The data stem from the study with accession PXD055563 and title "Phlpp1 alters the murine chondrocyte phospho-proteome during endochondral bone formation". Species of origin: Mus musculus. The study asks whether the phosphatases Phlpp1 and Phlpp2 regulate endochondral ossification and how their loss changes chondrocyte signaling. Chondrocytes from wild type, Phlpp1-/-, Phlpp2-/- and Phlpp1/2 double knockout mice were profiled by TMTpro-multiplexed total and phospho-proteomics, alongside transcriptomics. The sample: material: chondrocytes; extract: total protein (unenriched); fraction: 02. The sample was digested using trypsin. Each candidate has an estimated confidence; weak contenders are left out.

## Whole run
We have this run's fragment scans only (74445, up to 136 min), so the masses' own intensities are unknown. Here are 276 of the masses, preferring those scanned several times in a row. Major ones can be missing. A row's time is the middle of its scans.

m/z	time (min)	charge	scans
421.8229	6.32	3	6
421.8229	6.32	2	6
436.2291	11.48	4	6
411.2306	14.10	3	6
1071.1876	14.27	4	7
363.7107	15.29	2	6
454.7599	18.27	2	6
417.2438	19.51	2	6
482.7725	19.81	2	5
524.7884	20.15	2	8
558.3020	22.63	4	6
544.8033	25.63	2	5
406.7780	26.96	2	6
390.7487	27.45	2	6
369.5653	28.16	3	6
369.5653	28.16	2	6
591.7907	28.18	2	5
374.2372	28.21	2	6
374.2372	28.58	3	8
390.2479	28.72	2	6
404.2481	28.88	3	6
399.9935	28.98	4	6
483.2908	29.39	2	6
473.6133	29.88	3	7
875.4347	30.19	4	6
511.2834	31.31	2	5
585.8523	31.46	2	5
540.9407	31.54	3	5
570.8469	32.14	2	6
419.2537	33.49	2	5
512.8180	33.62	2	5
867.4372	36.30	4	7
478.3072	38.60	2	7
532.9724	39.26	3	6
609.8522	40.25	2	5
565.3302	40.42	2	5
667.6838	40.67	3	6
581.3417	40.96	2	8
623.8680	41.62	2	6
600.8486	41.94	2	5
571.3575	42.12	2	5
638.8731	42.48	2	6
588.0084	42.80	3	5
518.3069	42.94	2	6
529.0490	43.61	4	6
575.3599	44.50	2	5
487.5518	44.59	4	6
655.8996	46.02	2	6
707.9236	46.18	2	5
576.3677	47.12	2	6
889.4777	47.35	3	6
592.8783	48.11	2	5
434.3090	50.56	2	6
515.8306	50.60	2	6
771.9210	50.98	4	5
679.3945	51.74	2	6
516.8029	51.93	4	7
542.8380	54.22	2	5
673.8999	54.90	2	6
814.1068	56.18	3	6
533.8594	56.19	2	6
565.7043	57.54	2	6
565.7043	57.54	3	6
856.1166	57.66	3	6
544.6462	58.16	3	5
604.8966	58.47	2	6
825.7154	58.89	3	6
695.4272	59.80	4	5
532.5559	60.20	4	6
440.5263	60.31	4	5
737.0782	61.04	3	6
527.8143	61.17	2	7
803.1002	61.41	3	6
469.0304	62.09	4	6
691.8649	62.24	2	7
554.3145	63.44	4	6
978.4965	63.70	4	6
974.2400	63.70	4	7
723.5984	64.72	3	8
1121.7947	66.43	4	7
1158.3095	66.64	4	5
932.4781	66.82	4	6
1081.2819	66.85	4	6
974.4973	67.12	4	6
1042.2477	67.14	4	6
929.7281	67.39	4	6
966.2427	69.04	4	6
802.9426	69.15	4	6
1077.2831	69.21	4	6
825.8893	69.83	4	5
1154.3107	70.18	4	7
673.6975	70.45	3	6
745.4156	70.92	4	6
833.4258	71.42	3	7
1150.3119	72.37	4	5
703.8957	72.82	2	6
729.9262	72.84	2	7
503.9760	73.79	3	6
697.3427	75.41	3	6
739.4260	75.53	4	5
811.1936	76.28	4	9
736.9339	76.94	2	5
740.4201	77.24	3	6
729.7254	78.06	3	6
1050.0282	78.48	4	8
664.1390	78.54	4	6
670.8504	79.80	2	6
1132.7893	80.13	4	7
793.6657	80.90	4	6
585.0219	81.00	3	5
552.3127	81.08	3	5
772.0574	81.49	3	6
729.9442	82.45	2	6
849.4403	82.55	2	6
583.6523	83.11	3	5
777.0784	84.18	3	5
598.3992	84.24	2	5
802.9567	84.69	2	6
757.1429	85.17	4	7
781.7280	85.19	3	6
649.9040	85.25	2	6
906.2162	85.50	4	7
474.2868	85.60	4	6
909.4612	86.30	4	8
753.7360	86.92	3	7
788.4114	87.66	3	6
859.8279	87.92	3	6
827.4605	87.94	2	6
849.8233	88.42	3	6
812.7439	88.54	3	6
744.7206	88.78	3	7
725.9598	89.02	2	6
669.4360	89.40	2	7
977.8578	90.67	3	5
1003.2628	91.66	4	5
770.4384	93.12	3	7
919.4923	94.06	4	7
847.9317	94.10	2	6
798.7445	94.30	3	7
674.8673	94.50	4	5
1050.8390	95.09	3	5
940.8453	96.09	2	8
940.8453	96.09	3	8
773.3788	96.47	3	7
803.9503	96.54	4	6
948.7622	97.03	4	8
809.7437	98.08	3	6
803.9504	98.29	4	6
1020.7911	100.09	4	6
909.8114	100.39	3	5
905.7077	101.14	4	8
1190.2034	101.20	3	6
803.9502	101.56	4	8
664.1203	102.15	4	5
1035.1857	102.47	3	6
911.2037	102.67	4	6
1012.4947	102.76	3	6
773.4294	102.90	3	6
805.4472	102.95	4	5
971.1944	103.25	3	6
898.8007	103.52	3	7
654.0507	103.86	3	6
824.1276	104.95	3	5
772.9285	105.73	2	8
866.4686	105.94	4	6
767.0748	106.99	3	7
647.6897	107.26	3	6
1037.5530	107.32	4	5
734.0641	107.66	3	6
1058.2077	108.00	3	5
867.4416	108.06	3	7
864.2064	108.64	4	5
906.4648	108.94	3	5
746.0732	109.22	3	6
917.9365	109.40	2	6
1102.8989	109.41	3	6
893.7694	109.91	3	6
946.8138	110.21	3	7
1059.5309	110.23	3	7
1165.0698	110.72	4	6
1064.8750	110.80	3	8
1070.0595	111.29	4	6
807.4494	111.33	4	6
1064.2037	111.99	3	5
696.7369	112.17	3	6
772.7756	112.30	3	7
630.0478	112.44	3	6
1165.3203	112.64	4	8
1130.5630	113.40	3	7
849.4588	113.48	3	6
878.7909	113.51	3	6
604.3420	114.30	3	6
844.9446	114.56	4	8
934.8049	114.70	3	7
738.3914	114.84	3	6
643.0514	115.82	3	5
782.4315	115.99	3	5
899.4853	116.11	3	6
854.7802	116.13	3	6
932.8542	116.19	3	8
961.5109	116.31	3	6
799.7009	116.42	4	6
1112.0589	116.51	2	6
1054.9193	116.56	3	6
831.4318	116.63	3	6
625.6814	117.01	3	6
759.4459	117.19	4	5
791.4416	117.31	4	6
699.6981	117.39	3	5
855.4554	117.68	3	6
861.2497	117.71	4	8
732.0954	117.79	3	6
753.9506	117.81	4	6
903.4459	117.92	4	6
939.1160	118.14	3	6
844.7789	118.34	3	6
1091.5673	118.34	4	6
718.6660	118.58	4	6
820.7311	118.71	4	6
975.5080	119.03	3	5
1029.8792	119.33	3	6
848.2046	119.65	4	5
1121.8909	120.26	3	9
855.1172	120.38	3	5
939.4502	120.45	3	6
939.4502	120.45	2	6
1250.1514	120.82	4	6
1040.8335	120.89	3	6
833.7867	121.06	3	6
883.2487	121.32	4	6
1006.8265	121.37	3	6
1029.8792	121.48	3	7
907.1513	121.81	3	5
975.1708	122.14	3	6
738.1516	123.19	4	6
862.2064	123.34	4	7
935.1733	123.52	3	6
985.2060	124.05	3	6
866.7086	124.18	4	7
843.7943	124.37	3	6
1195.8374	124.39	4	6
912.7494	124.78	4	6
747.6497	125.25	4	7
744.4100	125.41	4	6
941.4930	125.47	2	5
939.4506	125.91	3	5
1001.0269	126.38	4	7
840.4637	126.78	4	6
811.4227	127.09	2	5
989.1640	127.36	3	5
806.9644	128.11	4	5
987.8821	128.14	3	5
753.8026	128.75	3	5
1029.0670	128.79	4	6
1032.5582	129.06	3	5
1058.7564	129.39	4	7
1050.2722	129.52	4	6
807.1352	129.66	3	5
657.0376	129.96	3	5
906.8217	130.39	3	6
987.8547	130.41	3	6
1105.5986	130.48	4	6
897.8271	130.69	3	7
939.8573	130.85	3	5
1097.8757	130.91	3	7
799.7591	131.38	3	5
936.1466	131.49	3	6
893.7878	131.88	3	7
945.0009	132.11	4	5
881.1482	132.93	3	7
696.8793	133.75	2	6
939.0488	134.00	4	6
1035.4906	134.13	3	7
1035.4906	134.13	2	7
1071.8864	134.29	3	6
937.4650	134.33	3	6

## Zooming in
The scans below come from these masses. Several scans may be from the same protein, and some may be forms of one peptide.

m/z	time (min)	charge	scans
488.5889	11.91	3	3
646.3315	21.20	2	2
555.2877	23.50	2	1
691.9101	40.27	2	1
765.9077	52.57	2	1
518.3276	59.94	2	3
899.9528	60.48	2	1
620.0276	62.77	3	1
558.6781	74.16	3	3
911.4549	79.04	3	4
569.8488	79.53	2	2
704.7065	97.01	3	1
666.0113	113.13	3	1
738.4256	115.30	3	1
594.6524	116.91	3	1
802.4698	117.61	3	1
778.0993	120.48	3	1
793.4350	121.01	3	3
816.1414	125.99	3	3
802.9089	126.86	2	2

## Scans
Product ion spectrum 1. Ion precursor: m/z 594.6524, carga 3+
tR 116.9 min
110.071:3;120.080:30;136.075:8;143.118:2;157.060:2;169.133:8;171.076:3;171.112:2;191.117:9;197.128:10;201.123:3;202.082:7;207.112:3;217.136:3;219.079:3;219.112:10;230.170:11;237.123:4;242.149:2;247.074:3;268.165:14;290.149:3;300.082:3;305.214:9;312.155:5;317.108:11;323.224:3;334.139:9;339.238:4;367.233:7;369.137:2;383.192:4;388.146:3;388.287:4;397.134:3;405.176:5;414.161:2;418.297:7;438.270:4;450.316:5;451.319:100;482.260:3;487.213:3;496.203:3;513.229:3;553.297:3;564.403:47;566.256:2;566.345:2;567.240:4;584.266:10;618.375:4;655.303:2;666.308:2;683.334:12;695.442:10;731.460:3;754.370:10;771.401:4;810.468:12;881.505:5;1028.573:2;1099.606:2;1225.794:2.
Explained peaks: 451.32 (y1+), 564.40 (y2+), 695.44 (y3+), 810.47 (y4+), 881.51 (y5+), 1028.57 (y6+), 1099.61 (y7+), 202.08 (b2+), 317.11 (b3+), 414.16 (b4+), 513.23 (b5+), 584.27 (b6+), 683.33 (b7+), 754.37 (b8+), 300.08 (b3-NH3+), 397.13 (b4-NH3+), 496.20 (b5-NH3+), 566.26 (b6-H2O+), 567.24 (b6-NH3+), 666.31 (b7-NH3+), 143.12 (internal VA-CO), 169.13 (internal PV-CO), 171.11 (internal VA), 191.12 (internal AF-CO), 197.13 (internal PV), 219.08 (internal DM-CO), 219.11 (internal AF), 242.15 (internal AVA), 247.07 (internal DM), 268.17 (internal PVA), 290.15 (internal AFA), 312.16 (internal DPV), 334.14 (internal FAD), 367.23 (internal PVAV), 383.19 (internal DPVA), 405.18 (internal AFAD), 438.27 (internal PVAVA), 120.08 (Imm-F), 305.21 (intact tag)
Potential peptides: {"SNDPVAVAFADMLK[TMTpro]": "almost certain, 99%"}
From: Tropomodulin-3 (Tmod3, Q9JHJ0)

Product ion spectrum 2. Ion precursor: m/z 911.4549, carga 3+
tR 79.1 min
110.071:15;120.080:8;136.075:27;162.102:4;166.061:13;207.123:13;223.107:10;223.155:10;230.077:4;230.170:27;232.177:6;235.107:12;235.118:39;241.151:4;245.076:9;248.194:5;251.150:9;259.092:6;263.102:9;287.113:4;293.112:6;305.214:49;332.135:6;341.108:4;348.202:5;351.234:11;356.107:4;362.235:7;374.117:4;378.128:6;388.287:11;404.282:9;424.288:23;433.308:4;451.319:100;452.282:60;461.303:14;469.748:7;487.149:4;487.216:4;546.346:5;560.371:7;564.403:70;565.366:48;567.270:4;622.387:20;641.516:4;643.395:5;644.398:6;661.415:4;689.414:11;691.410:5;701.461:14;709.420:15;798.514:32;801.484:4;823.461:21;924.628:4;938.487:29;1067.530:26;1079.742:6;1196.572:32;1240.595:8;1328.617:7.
Explained peaks: 451.32 (y1+), 564.40 (y2+), 701.46 (y3+), 351.23 (y3++), 798.51 (y4+), 452.28 (b1+), 565.37 (b2+), 622.39 (b3+), 709.42 (b4+), 823.46 (b5+), 938.49 (b6+), 1067.53 (b7+), 1196.57 (b8+), 433.31 (y1-H2O+), 691.41 (b4-H2O+), 424.29 (a1+), 207.12 (internal PH-CO), 223.16 (internal HI-CO), 230.08 (internal ND), 235.12 (internal PH), 245.08 (internal DE), 251.15 (internal HI), 259.09 (internal EE), 293.11 (internal YE), 348.20 (internal PHI), 356.11 (internal DEE-H2O), 374.12 (internal DEE), 110.07 (Imm-H), 120.08 (Imm-F), 136.08 (Imm-Y), 305.21 (intact tag)
Potential peptides: {"[TMTpro]-FLGSNDEEMSYENNPHIK[TMTpro]": "almost certain, 99%"}
From: Collagen alpha-1(XI) chain (Col11a1, Q61245)

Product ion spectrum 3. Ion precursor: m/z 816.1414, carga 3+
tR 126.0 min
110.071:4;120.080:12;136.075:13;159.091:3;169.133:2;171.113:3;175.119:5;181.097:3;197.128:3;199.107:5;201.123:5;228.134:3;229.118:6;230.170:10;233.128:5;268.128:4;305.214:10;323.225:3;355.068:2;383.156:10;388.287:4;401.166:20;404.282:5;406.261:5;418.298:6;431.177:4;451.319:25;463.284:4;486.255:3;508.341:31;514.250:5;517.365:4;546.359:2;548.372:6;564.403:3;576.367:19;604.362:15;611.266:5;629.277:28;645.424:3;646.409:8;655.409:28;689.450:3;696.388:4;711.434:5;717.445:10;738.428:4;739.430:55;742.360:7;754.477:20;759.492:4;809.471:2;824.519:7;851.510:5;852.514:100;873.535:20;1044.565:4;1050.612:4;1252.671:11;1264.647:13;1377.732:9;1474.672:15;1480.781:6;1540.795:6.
Explained peaks: 451.32 (y1+), 508.34 (y2+), 655.41 (y3+), 754.48 (y4+), 406.26 (b1+), 463.28 (b2+), 576.37 (b3+), 739.43 (b4+), 852.51 (b5+), 1050.61 (b7+), 1252.67 (b9+), 1480.78 (b11+), 548.37 (a3+), 711.43 (a4+), 824.52 (a5+), 171.11 (internal GL), 181.10 (internal PT-H2O), 199.11 (internal PT), 201.12 (internal DI-CO), 229.12 (internal DI), 401.17 (internal PTSD), 431.18 (internal SDID), 514.25 (internal PTSDI), 629.28 (internal PTSDID), 120.08 (Imm-F), 136.08 (Imm-Y), 305.21 (intact tag)
Potential peptides: {"[TMTpro]-TGLYLPTSDIDLVVFGK[TMTpro]": "almost certain, 99%"}
From: Terminal nucleotidyltransferase 4B (Tent4b, Q68ED3) (or a close relative)

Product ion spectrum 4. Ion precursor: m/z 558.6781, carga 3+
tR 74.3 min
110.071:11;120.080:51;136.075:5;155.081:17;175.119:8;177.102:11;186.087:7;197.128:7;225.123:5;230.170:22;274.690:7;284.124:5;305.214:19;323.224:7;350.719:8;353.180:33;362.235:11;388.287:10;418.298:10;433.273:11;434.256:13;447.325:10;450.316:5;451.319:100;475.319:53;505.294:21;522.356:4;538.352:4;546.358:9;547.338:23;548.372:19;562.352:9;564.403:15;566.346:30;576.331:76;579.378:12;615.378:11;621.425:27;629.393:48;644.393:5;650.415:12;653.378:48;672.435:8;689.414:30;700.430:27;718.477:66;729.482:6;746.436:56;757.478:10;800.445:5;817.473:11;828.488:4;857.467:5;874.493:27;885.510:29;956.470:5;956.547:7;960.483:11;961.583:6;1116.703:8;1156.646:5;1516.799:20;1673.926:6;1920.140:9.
Explained peaks: 451.32 (y1+), 564.40 (y2+), 621.43 (y3+), 718.48 (y4+), 362.24 (b1+), 475.32 (b2+), 629.39 (b4+), 700.43 (b5+), 828.49 (b6+), 885.51 (b7+), 956.55 (b8+), 447.33 (a2+), 672.44 (a5+), 305.21 (intact tag)
Potential peptides: {"[TMTpro]-GLPGAQGAPGLK[TMTpro]": "almost certain, 99%"}
From: Collagen alpha-1(XI) chain (Col11a1, Q61245)

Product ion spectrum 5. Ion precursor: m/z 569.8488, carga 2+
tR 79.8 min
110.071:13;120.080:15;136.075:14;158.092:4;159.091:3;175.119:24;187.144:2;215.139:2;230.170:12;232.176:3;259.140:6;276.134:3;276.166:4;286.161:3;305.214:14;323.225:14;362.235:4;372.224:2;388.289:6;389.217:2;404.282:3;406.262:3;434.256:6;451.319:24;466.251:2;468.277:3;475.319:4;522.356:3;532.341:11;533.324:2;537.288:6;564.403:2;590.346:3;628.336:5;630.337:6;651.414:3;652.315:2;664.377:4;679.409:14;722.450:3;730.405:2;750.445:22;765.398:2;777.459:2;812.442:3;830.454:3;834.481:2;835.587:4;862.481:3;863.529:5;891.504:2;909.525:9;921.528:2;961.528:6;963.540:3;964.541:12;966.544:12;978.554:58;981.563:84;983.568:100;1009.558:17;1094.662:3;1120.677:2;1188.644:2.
Explained peaks: 175.12 (y1+), 276.17 (y2+), 664.38 (y6+), 777.46 (y7+), 362.24 (b1+), 475.32 (b2+), 532.34 (b3+), 679.41 (b4+), 750.45 (b5+), 863.53 (b6+), 158.09 (y1-NH3+), 259.14 (y2-NH3+), 372.22 (y3-NH3+), 651.41 (a4+), 722.45 (a5+), 120.08 (Imm-F), 305.21 (intact tag)
Potential peptides: {"[TMTpro]-GIGFAITR": "almost certain, 99%"}
From: Carbonyl reductase [NADPH] 1 (Cbr1, P48758) (or a close relative)

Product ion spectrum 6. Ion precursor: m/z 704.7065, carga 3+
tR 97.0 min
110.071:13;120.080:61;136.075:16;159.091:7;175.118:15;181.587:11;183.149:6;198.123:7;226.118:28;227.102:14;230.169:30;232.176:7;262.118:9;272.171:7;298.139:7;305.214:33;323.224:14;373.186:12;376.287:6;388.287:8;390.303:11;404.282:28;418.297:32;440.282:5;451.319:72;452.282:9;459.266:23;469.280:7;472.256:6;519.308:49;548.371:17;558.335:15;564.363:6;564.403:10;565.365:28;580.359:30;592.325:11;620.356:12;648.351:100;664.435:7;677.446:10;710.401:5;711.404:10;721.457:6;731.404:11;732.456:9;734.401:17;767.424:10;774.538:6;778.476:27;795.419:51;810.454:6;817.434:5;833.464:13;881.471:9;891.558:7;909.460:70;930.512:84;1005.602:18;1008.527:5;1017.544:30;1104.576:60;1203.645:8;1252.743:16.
Explained peaks: 175.12 (y1+), 459.27 (y4+), 558.34 (y5+), 833.46 (y7+), 930.51 (y8+), 1017.54 (y9+), 1104.58 (y10+), 1203.65 (y11+), 404.28 (b1+), 519.31 (b2+), 648.35 (b3+), 795.42 (b4+), 909.46 (b5+), 1008.53 (b6+), 376.29 (a1+), 620.36 (a3+), 767.42 (a4+), 881.47 (a5+), 198.12 (internal PQ-CO), 226.12 (internal PQ), 262.12 (internal FN), 373.19 (internal PQF), 472.26 (internal PQFV), 120.08 (Imm-F), 305.21 (intact tag)
Potential peptides: {"[TMTpro]-VDEFNVSSPQFVGNLR": "almost certain, 99%"}
From: Cyclin-H (Ccnh, Q61458)

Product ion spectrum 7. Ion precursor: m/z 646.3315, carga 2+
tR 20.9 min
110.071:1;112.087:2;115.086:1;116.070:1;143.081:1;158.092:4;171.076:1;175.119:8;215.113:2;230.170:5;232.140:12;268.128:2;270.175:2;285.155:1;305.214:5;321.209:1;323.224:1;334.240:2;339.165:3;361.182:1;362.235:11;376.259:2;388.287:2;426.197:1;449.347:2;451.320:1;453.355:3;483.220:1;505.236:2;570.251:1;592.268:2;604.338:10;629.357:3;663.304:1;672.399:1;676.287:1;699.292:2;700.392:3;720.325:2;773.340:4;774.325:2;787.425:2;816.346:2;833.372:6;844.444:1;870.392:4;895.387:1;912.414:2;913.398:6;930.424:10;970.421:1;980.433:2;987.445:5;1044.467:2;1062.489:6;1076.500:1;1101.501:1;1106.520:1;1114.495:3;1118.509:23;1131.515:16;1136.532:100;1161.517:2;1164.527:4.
Explained peaks: 175.12 (y1+), 232.14 (y2+), 361.18 (y3+), 505.24 (y5+), 592.27 (y6+), 663.30 (y7+), 720.33 (y8+), 833.37 (y9+), 930.42 (y10+), 362.24 (b1+), 629.36 (b4+), 700.39 (b5+), 787.43 (b6+), 844.44 (b7+), 158.09 (y1-NH3+), 215.11 (y2-NH3+), 816.35 (y9-NH3+), 912.41 (y10-H2O+), 913.40 (y10-NH3+), 334.24 (a1+), 672.40 (a5+), 268.13 (internal PP[Oxidation]G), 339.17 (internal PP[Oxidation]GA), 426.20 (internal PP[Oxidation]GAS), 483.22 (internal PP[Oxidation]GASG), 112.09 (Imm-R-NH3), 305.21 (intact tag)
Potential peptides: {"[TMTpro]-GPP[Oxidation]GASGSEGR": "more likely than not, 75%", "none of these": "less likely, 25%"}
From: Collagen alpha-1(XI) chain (Col11a1, Q61245), if the peptide is right

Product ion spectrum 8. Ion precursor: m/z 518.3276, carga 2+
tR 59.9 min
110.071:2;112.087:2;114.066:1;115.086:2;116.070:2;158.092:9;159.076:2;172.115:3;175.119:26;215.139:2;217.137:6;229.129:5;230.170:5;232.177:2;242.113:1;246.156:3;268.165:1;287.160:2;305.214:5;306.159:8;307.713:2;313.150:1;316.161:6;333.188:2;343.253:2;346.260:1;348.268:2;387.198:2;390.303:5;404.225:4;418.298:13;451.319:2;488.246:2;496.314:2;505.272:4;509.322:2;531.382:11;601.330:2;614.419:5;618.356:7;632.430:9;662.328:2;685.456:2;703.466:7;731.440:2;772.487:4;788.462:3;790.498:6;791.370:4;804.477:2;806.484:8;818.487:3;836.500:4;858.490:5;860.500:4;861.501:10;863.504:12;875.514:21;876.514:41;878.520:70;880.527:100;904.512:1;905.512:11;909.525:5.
Explained peaks: 175.12 (y1+), 246.16 (y2+), 333.19 (y3+), 404.23 (y4+), 505.27 (y5+), 618.36 (y6+), 418.30 (b1+), 531.38 (b2+), 632.43 (b3+), 703.47 (b4+), 790.50 (b5+), 158.09 (y1-NH3+), 229.13 (y2-NH3+), 316.16 (y3-NH3+), 387.20 (y4-NH3+), 488.25 (y5-NH3+), 601.33 (y6-NH3+), 614.42 (b3-H2O+), 685.46 (b4-H2O+), 772.49 (b5-H2O+), 390.30 (a1+), 509.32 (parent-H2O++), 112.09 (Imm-R-NH3), 305.21 (intact tag)
Potential peptides: {"[TMTpro]-LLTASAR": "almost certain, 99%"}
From: Collagen alpha-1(XI) chain (Col11a1, Q61245) (or a close relative)

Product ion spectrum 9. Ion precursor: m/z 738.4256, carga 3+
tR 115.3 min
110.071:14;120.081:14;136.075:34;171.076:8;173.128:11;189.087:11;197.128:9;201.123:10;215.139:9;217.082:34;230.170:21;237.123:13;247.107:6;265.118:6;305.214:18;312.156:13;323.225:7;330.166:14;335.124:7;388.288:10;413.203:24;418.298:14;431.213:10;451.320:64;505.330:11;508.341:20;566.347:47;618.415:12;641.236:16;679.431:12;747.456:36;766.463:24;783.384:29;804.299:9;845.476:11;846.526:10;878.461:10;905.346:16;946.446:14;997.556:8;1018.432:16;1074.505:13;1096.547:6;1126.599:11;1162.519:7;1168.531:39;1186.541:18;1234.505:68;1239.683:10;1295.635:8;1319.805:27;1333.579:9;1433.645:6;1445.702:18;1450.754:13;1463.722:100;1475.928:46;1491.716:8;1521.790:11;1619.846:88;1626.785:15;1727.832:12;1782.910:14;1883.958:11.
Explained peaks: 997.56 (y8+), 1126.60 (y9+), 1239.68 (y10+), 418.30 (b1+), 505.33 (b2+), 618.42 (b3+), 747.46 (b4+), 846.53 (b5+), 110.07 (Imm-H), 120.08 (Imm-F), 305.21 (intact tag)
Potential peptides: {"[TMTpro]-ISLEVQLEQLRPFSHL": "highly likely, 90%"}
From: RalBP1-associated Eps domain-containing protein 1 (Reps1, O54916)

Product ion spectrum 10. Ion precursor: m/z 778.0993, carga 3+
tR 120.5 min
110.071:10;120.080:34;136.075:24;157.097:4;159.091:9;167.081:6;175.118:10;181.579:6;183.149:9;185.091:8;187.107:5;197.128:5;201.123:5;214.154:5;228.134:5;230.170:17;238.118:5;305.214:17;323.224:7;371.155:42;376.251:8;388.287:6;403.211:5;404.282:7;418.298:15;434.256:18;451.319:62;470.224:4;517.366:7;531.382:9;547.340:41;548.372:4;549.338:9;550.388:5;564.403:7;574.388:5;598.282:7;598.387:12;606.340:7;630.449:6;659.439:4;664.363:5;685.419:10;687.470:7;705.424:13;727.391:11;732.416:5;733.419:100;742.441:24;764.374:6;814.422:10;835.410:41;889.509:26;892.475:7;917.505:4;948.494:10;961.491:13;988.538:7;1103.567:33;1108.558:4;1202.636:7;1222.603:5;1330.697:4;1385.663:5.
Explained peaks: 451.32 (y1+), 598.39 (y2+), 685.42 (y3+), 742.44 (y4+), 889.51 (y5+), 434.26 (b1+), 547.34 (b2+), 733.42 (b3+), 917.51 (b5+), 988.54 (b6+), 1103.57 (b7+), 1202.64 (b8+), 1330.70 (b9+), 664.36 (y9-NH3++), 705.42 (a3+), 157.10 (internal PS-CO), 167.08 (internal PS-H2O), 185.09 (internal PS), 228.13 (internal VQ), 371.16 (internal PSAD), 470.22 (internal PSADV), 598.28 (internal PSADVQ), 120.08 (Imm-F), 159.09 (Imm-W), 305.21 (intact tag)
Potential peptides: {"[TMTpro]-ELWPSADVQIFGSFK[TMTpro]": "almost certain, 99%"}
From: Terminal nucleotidyltransferase 4B (Tent4b, Q68ED3)
Looks chimeric with: [TMTpro]-ATENDIYNFFSPLNPMR, charge 3, m/z 778.39; its peaks: 175.12 (y1+), 403.21 (y3+), 606.34 (b3+), 727.39 (y6+), 814.42 (y7+), 835.41 (b5+), 948.49 (b6+), 961.49 (y8+), 1108.56 (y9+), 1222.60 (y10+), 1385.66 (y11+)

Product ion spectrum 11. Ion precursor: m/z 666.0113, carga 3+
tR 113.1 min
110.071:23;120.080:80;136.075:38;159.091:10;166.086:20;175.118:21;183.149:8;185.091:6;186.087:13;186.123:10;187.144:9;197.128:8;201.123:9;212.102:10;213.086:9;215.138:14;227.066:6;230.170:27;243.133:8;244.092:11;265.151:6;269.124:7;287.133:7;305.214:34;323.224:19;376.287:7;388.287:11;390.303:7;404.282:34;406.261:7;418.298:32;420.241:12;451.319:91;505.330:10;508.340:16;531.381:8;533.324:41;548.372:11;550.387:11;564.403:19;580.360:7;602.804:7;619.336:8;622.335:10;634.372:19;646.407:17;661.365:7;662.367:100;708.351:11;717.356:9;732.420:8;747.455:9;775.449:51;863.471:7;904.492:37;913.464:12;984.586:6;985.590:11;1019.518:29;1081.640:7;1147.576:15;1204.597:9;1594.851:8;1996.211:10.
Explained peaks: 166.09 (y1+), 265.15 (y2+), 404.28 (b1+), 533.32 (b2+), 662.37 (b3+), 775.45 (b4+), 904.49 (b5+), 1019.52 (b6+), 1147.58 (b7+), 1204.60 (b8+), 376.29 (a1+), 505.33 (a2+), 634.37 (a3+), 747.46 (a4+), 186.09 (internal QG), 187.14 (internal TL-CO), 197.13 (internal TL-H2O), 215.14 (internal TL), 243.13 (internal EL), 244.09 (internal DQ), 269.12 (internal GQT-H2O), 287.13 (internal GQT), 120.08 (Imm-F), 305.21 (intact tag)
Potential peptides: {"[TMTpro]-VEELEDQGQTLANVF": "almost certain, 99%"}
From: Ephexin-1 (Ngef, Q8CHT1)

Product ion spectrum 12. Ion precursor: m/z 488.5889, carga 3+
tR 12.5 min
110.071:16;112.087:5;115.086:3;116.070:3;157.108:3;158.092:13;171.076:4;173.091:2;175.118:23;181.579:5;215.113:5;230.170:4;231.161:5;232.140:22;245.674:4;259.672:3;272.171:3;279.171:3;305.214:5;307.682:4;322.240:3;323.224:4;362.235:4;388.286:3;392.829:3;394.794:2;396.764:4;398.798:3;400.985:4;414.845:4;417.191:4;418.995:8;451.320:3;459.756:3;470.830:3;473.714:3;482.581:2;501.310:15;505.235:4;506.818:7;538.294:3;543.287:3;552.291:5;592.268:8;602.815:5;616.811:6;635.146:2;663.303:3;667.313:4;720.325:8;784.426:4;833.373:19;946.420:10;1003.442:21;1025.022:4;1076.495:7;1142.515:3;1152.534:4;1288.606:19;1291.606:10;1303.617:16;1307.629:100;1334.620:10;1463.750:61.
Explained peaks: 175.12 (y1+), 232.14 (y2+), 505.24 (y5+), 592.27 (y6+), 663.30 (y7+), 720.33 (y8+), 833.37 (y9+), 417.19 (y9++), 946.42 (y10+), 473.71 (y10++), 1003.44 (y11+), 231.16 (b1++), 259.67 (b2++), 552.29 (b9++), 616.81 (b10++), 157.11 (y1-H2O+), 158.09 (y1-NH3+), 215.11 (y2-NH3+), 501.31 (b2-NH3+), 307.68 (b3-NH3++), 784.43 (b5-NH3+), 543.29 (b9-H2O++), 482.58 (parent-H2O+++), 1463.75 (parent+), 112.09 (Imm-R-NH3), 305.21 (intact tag)
Potential peptides: {"[TMTpro]-RGP[Oxidation]P[Oxidation]GASGSEGR": "highly likely, 90%"}
From: Collagen alpha-1(XI) chain (Col11a1, Q61245)

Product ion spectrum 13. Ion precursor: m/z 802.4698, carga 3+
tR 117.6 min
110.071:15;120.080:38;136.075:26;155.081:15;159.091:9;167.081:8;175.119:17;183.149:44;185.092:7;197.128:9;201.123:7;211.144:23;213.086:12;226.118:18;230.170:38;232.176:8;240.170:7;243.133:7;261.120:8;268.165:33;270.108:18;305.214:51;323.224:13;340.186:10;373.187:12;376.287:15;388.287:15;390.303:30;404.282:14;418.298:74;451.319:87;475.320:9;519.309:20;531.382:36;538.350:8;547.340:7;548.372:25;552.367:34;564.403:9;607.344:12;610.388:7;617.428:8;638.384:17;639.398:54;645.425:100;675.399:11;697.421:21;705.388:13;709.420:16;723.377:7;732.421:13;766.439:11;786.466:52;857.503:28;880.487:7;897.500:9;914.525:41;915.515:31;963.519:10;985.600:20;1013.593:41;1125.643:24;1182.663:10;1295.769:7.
Explained peaks: 451.32 (y1+), 552.37 (y2+), 639.40 (y3+), 786.47 (y4+), 915.52 (y5+), 1125.64 (y7+), 1182.66 (y8+), 418.30 (b1+), 531.38 (b2+), 645.43 (b3+), 857.50 (b5+), 914.53 (b6+), 1013.59 (b7+), 766.44 (y12-NH3++), 897.50 (b6-NH3+), 390.30 (a1+), 617.43 (a3+), 985.60 (a7+), 155.08 (internal GP), 183.15 (internal PL-CO), 185.09 (internal PD-CO), 197.13 (internal VP), 211.14 (internal PL), 213.09 (internal PD), 243.13 (internal LE), 268.17 (internal PLG), 270.11 (internal PDG), 340.19 (internal PLE), 607.34 (internal PLGPLE), 120.08 (Imm-F), 305.21 (intact tag)
Potential peptides: {"[TMTpro]-ILNPDGVPLGPLEFSTK[TMTpro]": "almost certain, 99%"}
From: Serine/threonine-protein kinase VRK2 (Vrk2, Q8BN21)

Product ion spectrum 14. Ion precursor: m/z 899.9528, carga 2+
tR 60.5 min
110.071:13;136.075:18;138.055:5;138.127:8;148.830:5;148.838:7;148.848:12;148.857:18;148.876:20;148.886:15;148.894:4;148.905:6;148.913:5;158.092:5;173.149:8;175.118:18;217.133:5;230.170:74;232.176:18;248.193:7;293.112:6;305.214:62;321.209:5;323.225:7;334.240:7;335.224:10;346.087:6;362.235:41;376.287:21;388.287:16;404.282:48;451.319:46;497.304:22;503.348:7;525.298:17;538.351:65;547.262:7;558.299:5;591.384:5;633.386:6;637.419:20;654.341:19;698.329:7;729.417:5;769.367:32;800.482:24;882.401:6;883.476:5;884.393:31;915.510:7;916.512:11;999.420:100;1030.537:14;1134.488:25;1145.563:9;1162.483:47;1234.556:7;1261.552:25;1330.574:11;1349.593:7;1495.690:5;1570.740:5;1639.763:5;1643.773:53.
Explained peaks: 451.32 (y1+), 538.35 (y2+), 637.42 (y3+), 800.48 (y4+), 915.51 (y5+), 1030.54 (y6+), 1145.56 (y7+), 362.24 (b1+), 525.30 (b2+), 654.34 (b3+), 769.37 (b4+), 884.39 (b5+), 999.42 (b6+), 1162.48 (b7+), 1261.55 (b8+), 1330.57 (b9-H2O+), 334.24 (a1+), 497.30 (a2+), 1134.49 (a7+), 293.11 (internal YE), 346.09 (internal DDD), 136.08 (Imm-Y), 305.21 (intact tag)
Potential peptides: {"[TMTpro]-GYEDDDYVSK[TMTpro]": "almost certain, 99%"}
From: Cyclin-H (Ccnh, Q61458)

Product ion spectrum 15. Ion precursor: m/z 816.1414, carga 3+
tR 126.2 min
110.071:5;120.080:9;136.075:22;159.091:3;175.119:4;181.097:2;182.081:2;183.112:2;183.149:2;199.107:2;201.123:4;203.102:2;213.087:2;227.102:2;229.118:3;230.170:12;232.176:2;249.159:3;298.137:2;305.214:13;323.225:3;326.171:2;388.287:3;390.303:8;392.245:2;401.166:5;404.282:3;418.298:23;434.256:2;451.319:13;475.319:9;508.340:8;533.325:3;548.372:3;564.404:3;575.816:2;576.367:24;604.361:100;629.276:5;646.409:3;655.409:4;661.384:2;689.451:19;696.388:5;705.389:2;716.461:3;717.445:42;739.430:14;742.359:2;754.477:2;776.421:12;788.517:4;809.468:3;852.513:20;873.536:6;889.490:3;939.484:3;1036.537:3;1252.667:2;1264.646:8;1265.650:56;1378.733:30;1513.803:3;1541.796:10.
Same precursor as scan 3 and at about the same time. The peaks in common include scan 3's b3+, b4+, b5+, b9+, y1+, y2+, y3+ and y4+.
Explained peaks: 451.32 (y1+), 508.34 (y2+), 655.41 (y3+), 754.48 (y4+), 576.37 (b3+), 739.43 (b4+), 852.51 (b5+), 1252.67 (b9+), 548.37 (a3+), 401.17 (internal PTSD), 629.28 (internal PTSDID), 120.08 (Imm-F), 136.08 (Imm-Y), 305.21 (intact tag)
Potential peptides: {"[TMTpro]-TGLYLPTSDIDLVVFGK[TMTpro]": "almost certain, 99%"}
From: Terminal nucleotidyltransferase 4B (Tent4b, Q68ED3) (or a close relative)

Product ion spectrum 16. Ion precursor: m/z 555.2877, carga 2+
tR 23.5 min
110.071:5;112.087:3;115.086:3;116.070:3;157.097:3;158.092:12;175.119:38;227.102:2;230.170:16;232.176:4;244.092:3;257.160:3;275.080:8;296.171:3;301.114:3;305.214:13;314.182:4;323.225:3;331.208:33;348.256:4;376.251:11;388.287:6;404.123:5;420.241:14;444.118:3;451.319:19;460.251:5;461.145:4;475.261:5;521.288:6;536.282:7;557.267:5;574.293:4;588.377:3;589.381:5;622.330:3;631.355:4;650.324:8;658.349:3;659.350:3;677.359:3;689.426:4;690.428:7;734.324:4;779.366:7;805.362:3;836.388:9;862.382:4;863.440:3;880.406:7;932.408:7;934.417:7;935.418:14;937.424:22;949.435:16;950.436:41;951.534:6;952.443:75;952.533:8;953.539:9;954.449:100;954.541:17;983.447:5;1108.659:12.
Explained peaks: 175.12 (y1+), 331.21 (y3+), 460.25 (y4+), 574.29 (y5+), 734.32 (y6+), 376.25 (b1+), 536.28 (b2+), 650.32 (b3+), 779.37 (b4+), 836.39 (b5+), 158.09 (y1-NH3+), 257.16 (y2-NH3+), 314.18 (y3-NH3+), 557.27 (y5-NH3+), 348.26 (a1+), 622.33 (a3+), 301.11 (internal NEG), 404.12 (internal C[Carbamidomethyl]NE), 461.15 (internal C[Carbamidomethyl]NEG), 112.09 (Imm-R-NH3), 305.21 (intact tag)
Potential peptides: {"[TMTpro]-AC[Carbamidomethyl]NEGVR": "almost certain, 99%"}
From: Ephexin-1 (Ngef, Q8CHT1)

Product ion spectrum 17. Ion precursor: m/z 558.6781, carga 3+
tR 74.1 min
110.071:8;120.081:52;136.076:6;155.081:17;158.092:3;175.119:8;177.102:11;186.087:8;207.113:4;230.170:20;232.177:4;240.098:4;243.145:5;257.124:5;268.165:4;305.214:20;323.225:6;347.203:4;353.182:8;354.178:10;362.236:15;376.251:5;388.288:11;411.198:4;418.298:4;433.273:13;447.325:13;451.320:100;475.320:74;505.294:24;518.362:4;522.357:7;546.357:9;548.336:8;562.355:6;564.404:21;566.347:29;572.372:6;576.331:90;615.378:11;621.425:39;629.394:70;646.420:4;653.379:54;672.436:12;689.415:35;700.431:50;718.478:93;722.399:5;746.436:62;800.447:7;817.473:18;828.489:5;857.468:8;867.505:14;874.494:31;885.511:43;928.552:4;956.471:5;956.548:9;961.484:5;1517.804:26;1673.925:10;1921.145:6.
The same precursor as scan 4 and at about the same time. Recurring here: that scan's b5+, b6+, b7+, b8+, y1+, y2+, y3+ and y4+.
Explained peaks: 451.32 (y1+), 564.40 (y2+), 621.43 (y3+), 718.48 (y4+), 362.24 (b1+), 475.32 (b2+), 572.37 (b3+), 629.39 (b4+), 700.43 (b5+), 828.49 (b6+), 885.51 (b7+), 956.55 (b8+), 867.51 (b7-H2O+), 447.33 (a2+), 672.44 (a5+), 928.55 (a8+), 155.08 (internal PG), 158.09 (internal QG-CO), 186.09 (internal QG), 257.12 (internal GAQ), 268.17 (internal LPG), 354.18 (internal PGAQ), 411.20 (internal PGAQG), 305.21 (intact tag)
Potential peptides: {"[TMTpro]-GLPGAQGAPGLK[TMTpro]": "almost certain, 99%"}
From: Collagen alpha-1(XI) chain (Col11a1, Q61245)

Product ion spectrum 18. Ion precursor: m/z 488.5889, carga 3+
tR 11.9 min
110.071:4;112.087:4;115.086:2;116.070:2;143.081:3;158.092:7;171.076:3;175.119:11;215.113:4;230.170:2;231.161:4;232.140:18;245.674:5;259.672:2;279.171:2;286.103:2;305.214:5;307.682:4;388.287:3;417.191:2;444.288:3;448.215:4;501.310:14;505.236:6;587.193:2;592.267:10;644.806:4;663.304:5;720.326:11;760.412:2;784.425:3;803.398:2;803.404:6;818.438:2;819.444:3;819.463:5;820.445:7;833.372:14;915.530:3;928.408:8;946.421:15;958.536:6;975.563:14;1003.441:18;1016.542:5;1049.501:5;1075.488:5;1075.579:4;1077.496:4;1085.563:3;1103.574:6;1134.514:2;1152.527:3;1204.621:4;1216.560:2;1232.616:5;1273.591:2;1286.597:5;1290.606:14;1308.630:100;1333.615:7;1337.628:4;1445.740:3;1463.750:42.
Same precursor as scan 12. Recurring here: scan 12's y5+, y6+, y7+, y8+, y9+, y9++, y10+ and y11+.
Explained peaks: 175.12 (y1+), 232.14 (y2+), 448.22 (y4+), 505.24 (y5+), 592.27 (y6+), 663.30 (y7+), 720.33 (y8+), 833.37 (y9+), 417.19 (y9++), 946.42 (y10+), 1003.44 (y11+), 231.16 (b1++), 259.67 (b2++), 1016.54 (b8+), 1103.57 (b9+), 1232.62 (b10+), 158.09 (y1-NH3+), 215.11 (y2-NH3+), 928.41 (y10-H2O+), 501.31 (b2-NH3+), 307.68 (b3-NH3++), 784.43 (b5-NH3+), 1085.56 (b9-H2O+), 1075.58 (a9+), 1204.62 (a10+), 1463.75 (parent+), 112.09 (Imm-R-NH3), 305.21 (intact tag)
Potential peptides: {"[TMTpro]-RGP[Oxidation]P[Oxidation]GASGSEGR": "highly likely, 90%"}
From: Collagen alpha-1(XI) chain (Col11a1, Q61245)

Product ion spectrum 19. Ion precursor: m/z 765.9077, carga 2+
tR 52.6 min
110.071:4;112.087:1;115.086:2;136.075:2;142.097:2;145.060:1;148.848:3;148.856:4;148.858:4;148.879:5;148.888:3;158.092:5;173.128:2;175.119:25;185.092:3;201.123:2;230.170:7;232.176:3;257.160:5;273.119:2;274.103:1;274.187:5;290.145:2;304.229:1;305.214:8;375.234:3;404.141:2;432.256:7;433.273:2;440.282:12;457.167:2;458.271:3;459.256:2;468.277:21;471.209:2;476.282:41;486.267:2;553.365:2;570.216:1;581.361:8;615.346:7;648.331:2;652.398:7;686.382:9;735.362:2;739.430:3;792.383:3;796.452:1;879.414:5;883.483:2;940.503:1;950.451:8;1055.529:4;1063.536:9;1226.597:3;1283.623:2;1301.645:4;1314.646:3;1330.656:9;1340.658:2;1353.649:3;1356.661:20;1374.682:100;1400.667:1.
Explained peaks: 175.12 (y1+), 274.19 (y2+), 375.23 (y3+), 476.28 (y4+), 648.33 (y6+), 735.36 (y7+), 792.38 (y8+), 879.41 (y9+), 950.45 (y10+), 1063.54 (y11+), 468.28 (b1+), 581.36 (b2+), 652.40 (b3+), 739.43 (b4+), 796.45 (b5+), 883.48 (b6+), 940.50 (b7+), 1055.53 (b8+), 158.09 (y1-NH3+), 257.16 (y2-NH3+), 458.27 (y4-H2O+), 459.26 (y4-NH3+), 440.28 (a1+), 553.37 (a2+), 145.06 (internal SG), 173.13 (internal TV-CO), 201.12 (internal TV), 274.10 (internal GDT), 112.09 (Imm-R-NH3), 136.08 (Imm-Y), 305.21 (intact tag)
Potential peptides: {"[TMTpro]-YLASGSGDTTVR": "almost certain, 99%"}
From: Notchless protein homolog 1 (Nle1, Q8VEJ4)

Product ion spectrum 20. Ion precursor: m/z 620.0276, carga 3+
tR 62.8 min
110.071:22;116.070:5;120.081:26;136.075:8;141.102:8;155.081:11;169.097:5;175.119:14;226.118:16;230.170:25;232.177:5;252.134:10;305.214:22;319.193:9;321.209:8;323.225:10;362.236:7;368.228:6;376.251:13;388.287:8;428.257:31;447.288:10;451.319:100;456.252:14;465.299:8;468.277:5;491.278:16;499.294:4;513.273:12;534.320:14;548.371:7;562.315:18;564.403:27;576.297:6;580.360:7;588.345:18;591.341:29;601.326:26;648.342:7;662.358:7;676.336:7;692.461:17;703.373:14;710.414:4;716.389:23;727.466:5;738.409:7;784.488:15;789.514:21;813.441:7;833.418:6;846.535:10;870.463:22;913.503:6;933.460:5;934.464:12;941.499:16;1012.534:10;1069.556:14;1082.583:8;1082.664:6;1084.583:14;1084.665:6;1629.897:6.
Explained peaks: 451.32 (y1+), 564.40 (y2+), 692.46 (y4+), 789.51 (y5+), 846.54 (y6+), 362.24 (b1+), 491.28 (b2+), 562.32 (b3+), 716.39 (b5+), 813.44 (b6+), 870.46 (b7+), 941.50 (b8+), 1012.53 (b9+), 1069.56 (b10+), 601.33 (b4-H2O+), 534.32 (a3+), 913.50 (a8+), 141.10 (internal PA-CO), 155.08 (internal GP), 169.10 (internal PA), 226.12 (internal AGP), 252.13 (internal GPP), 305.21 (intact tag)
Potential peptides: {"[TMTpro]-GEAGPPGAAGPAGIK[TMTpro]": "almost certain, 99%"}
From: Collagen alpha-1(XI) chain (Col11a1, Q61245)

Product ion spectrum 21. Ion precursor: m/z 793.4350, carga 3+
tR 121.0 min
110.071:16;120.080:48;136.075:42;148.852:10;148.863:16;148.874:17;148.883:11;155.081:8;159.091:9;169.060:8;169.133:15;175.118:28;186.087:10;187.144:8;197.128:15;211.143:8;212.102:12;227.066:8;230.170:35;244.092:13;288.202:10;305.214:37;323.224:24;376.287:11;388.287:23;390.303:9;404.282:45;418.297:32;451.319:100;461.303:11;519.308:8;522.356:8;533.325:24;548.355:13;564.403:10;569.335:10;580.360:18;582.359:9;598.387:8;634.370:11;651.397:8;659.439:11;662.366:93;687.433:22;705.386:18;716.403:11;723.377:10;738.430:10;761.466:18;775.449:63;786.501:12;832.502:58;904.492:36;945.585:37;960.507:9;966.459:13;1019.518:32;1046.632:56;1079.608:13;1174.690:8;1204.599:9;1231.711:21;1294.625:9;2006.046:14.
Against scan 11, this peptide measures about 382.27 Da heavier. Recurring here: that scan's b1+, b2+, b3+, b4+, b5+, b6+ and b8+. Moved by the same mass: that scan's y1+ to 548.36 (y4+ here).
Explained peaks: 175.12 (y1+), 288.20 (y2+), 548.36 (y4+), 761.47 (y6+), 832.50 (y7+), 945.59 (y8+), 1046.63 (y9+), 1174.69 (y10+), 1231.71 (y11+), 404.28 (b1+), 533.33 (b2+), 662.37 (b3+), 775.45 (b4+), 904.49 (b5+), 1019.52 (b6+), 1204.60 (b8+), 376.29 (a1+), 634.37 (a3+), 186.09 (internal QG), 244.09 (internal DQ), 120.08 (Imm-F), 305.21 (intact tag)
Potential peptides: {"[TMTpro]-VEELEDQGQTLANVFILR": "almost certain, 99%"}
From: Ephexin-1 (Ngef, Q8CHT1)

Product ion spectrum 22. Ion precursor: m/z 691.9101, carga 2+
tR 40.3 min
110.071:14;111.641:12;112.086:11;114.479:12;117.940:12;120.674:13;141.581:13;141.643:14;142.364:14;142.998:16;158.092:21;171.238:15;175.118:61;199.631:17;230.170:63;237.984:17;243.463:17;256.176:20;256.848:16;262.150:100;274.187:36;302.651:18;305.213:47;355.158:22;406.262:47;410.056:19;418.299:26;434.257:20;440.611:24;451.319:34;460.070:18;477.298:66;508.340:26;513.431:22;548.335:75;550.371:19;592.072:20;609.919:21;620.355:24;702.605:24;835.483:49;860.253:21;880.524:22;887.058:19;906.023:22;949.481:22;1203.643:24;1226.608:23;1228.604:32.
Explained peaks: 451.32 (y1+), 508.34 (y2+), 835.48 (y5+), 406.26 (b1+), 477.30 (b2+), 548.34 (b3+), 620.36 (y3-NH3+), 305.21 (intact tag)
Potential peptides: {"[TMTpro]-TAAPTEGK[TMTpro]": "about even, 55%", "none of these": "about even, 45%"}
From: RNA-binding protein 15 (Rbm15, Q0VBL3), if the peptide is right

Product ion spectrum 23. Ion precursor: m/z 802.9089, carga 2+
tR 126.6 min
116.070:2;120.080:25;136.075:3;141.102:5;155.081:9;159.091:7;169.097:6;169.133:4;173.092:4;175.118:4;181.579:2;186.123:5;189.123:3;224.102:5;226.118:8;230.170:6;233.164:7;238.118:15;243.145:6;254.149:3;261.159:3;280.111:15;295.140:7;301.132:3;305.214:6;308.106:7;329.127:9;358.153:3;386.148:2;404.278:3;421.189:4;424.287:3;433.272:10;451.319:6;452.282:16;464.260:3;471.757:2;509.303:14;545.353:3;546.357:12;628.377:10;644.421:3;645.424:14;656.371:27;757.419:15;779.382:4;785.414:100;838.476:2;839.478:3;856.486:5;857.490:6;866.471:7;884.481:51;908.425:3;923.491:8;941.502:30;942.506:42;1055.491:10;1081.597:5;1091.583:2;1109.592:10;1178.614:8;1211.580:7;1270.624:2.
Explained peaks: 189.12 (y2+), 452.28 (b1+), 509.30 (b2+), 656.37 (b3+), 785.41 (b4+), 884.48 (b5+), 941.50 (b6+), 1109.59 (b8+), 866.47 (b5-H2O+), 923.49 (b6-H2O+), 1091.58 (b8-H2O+), 424.29 (a1+), 628.38 (a3+), 757.42 (a4+), 856.49 (a5+), 1081.60 (a8+), 141.10 (internal PA-CO), 155.08 (internal GP), 169.10 (internal PA), 226.12 (internal GPA), 233.16 (internal FL-CO), 254.15 (internal VGP), 261.16 (internal FL), 280.11 (internal C[Carbamidomethyl]F-CO), 308.11 (internal C[Carbamidomethyl]F), 329.13 (internal PAC[Carbamidomethyl]), 386.15 (internal GPAC[Carbamidomethyl]), 421.19 (internal C[Carbamidomethyl]FL), 120.08 (Imm-F), 305.21 (intact tag)
Potential peptides: {"[TMTpro]-FGFEVGPAC[Carbamidomethyl]FLG": "almost certain, 99%"}
From: Collagen alpha-1(XI) chain (Col11a1, Q61245) (or a close relative)
Looks chimeric with: [TMTpro]-QIVWNGPVGVFEWEAFAR, charge 3, m/z 803.76; its peaks: 175.12 (y1+), 464.26 (y4+), 546.36 (b2+), 645.42 (b3+), 779.38 (y6+), 908.43 (y7+), 1055.49 (y8+), 1211.58 (y10+)

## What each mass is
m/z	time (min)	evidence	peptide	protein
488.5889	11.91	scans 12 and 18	[TMTpro]-RGP[Oxidation]P[Oxidation]GASGSEGR	Col11a1
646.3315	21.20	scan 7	[TMTpro]-GPP[Oxidation]GASGSEGR (uncertain)	Col11a1, if the peptide is right
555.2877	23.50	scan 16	[TMTpro]-AC[Carbamidomethyl]NEGVR	Ngef
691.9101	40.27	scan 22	[TMTpro]-TAAPTEGK[TMTpro] (uncertain)	Rbm15, if the peptide is right
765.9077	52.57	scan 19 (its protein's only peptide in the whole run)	[TMTpro]-YLASGSGDTTVR	Nle1 (rests on one peptide)
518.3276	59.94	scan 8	[TMTpro]-LLTASAR	Col11a1 (or a close relative)
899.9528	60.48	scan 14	[TMTpro]-GYEDDDYVSK[TMTpro]	Ccnh
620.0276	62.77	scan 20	[TMTpro]-GEAGPPGAAGPAGIK[TMTpro]	Col11a1
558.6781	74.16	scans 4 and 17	[TMTpro]-GLPGAQGAPGLK[TMTpro]	Col11a1
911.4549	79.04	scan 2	[TMTpro]-FLGSNDEEMSYENNPHIK[TMTpro]	Col11a1
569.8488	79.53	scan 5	[TMTpro]-GIGFAITR	Cbr1 (or a close relative)
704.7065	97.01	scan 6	[TMTpro]-VDEFNVSSPQFVGNLR	Ccnh
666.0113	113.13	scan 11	[TMTpro]-VEELEDQGQTLANVF	Ngef
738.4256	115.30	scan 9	[TMTpro]-ISLEVQLEQLRPFSHL	Reps1
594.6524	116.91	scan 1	SNDPVAVAFADMLK[TMTpro]	Tmod3
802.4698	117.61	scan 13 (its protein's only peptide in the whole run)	[TMTpro]-ILNPDGVPLGPLEFSTK[TMTpro]	Vrk2 (rests on one peptide)
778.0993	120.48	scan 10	[TMTpro]-ELWPSADVQIFGSFK[TMTpro]	Tent4b
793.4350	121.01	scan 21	[TMTpro]-VEELEDQGQTLANVFILR	Ngef
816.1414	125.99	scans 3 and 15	[TMTpro]-TGLYLPTSDIDLVVFGK[TMTpro]	Tent4b (or a close relative)
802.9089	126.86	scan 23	[TMTpro]-FGFEVGPAC[Carbamidomethyl]FLG	Col11a1 (or a close relative)

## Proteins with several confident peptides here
- Scans 2, 4, 8, 12, 17, 18, 20 and 23: 6 peptides of Collagen alpha-1(XI) chain (Col11a1, Q61245). These scans cover residues 1031-1042, 1280-1294, 1360-1371, 1699-1705, 1732-1749 and 1793-1804 of its 1804 residues. 2 of the peptides could also come from a close relative. Scan 7 may belong here too.
- Scans 3, 10 and 15: 2 peptides of Terminal nucleotidyltransferase 4B (Tent4b, Q68ED3). These scans cover residues 168-199 of its 633 residues. 1 of the peptides could also come from a close relative.
- Scans 6 and 14: 2 peptides of Cyclin-H (Ccnh, Q61458). These scans cover residues 115-130 and 296-305 of its 323 residues.
- Scans 11, 16 and 21: 3 peptides of Ephexin-1 (Ngef, Q8CHT1). These scans cover residues 453-459 and 550-567 of its 710 residues.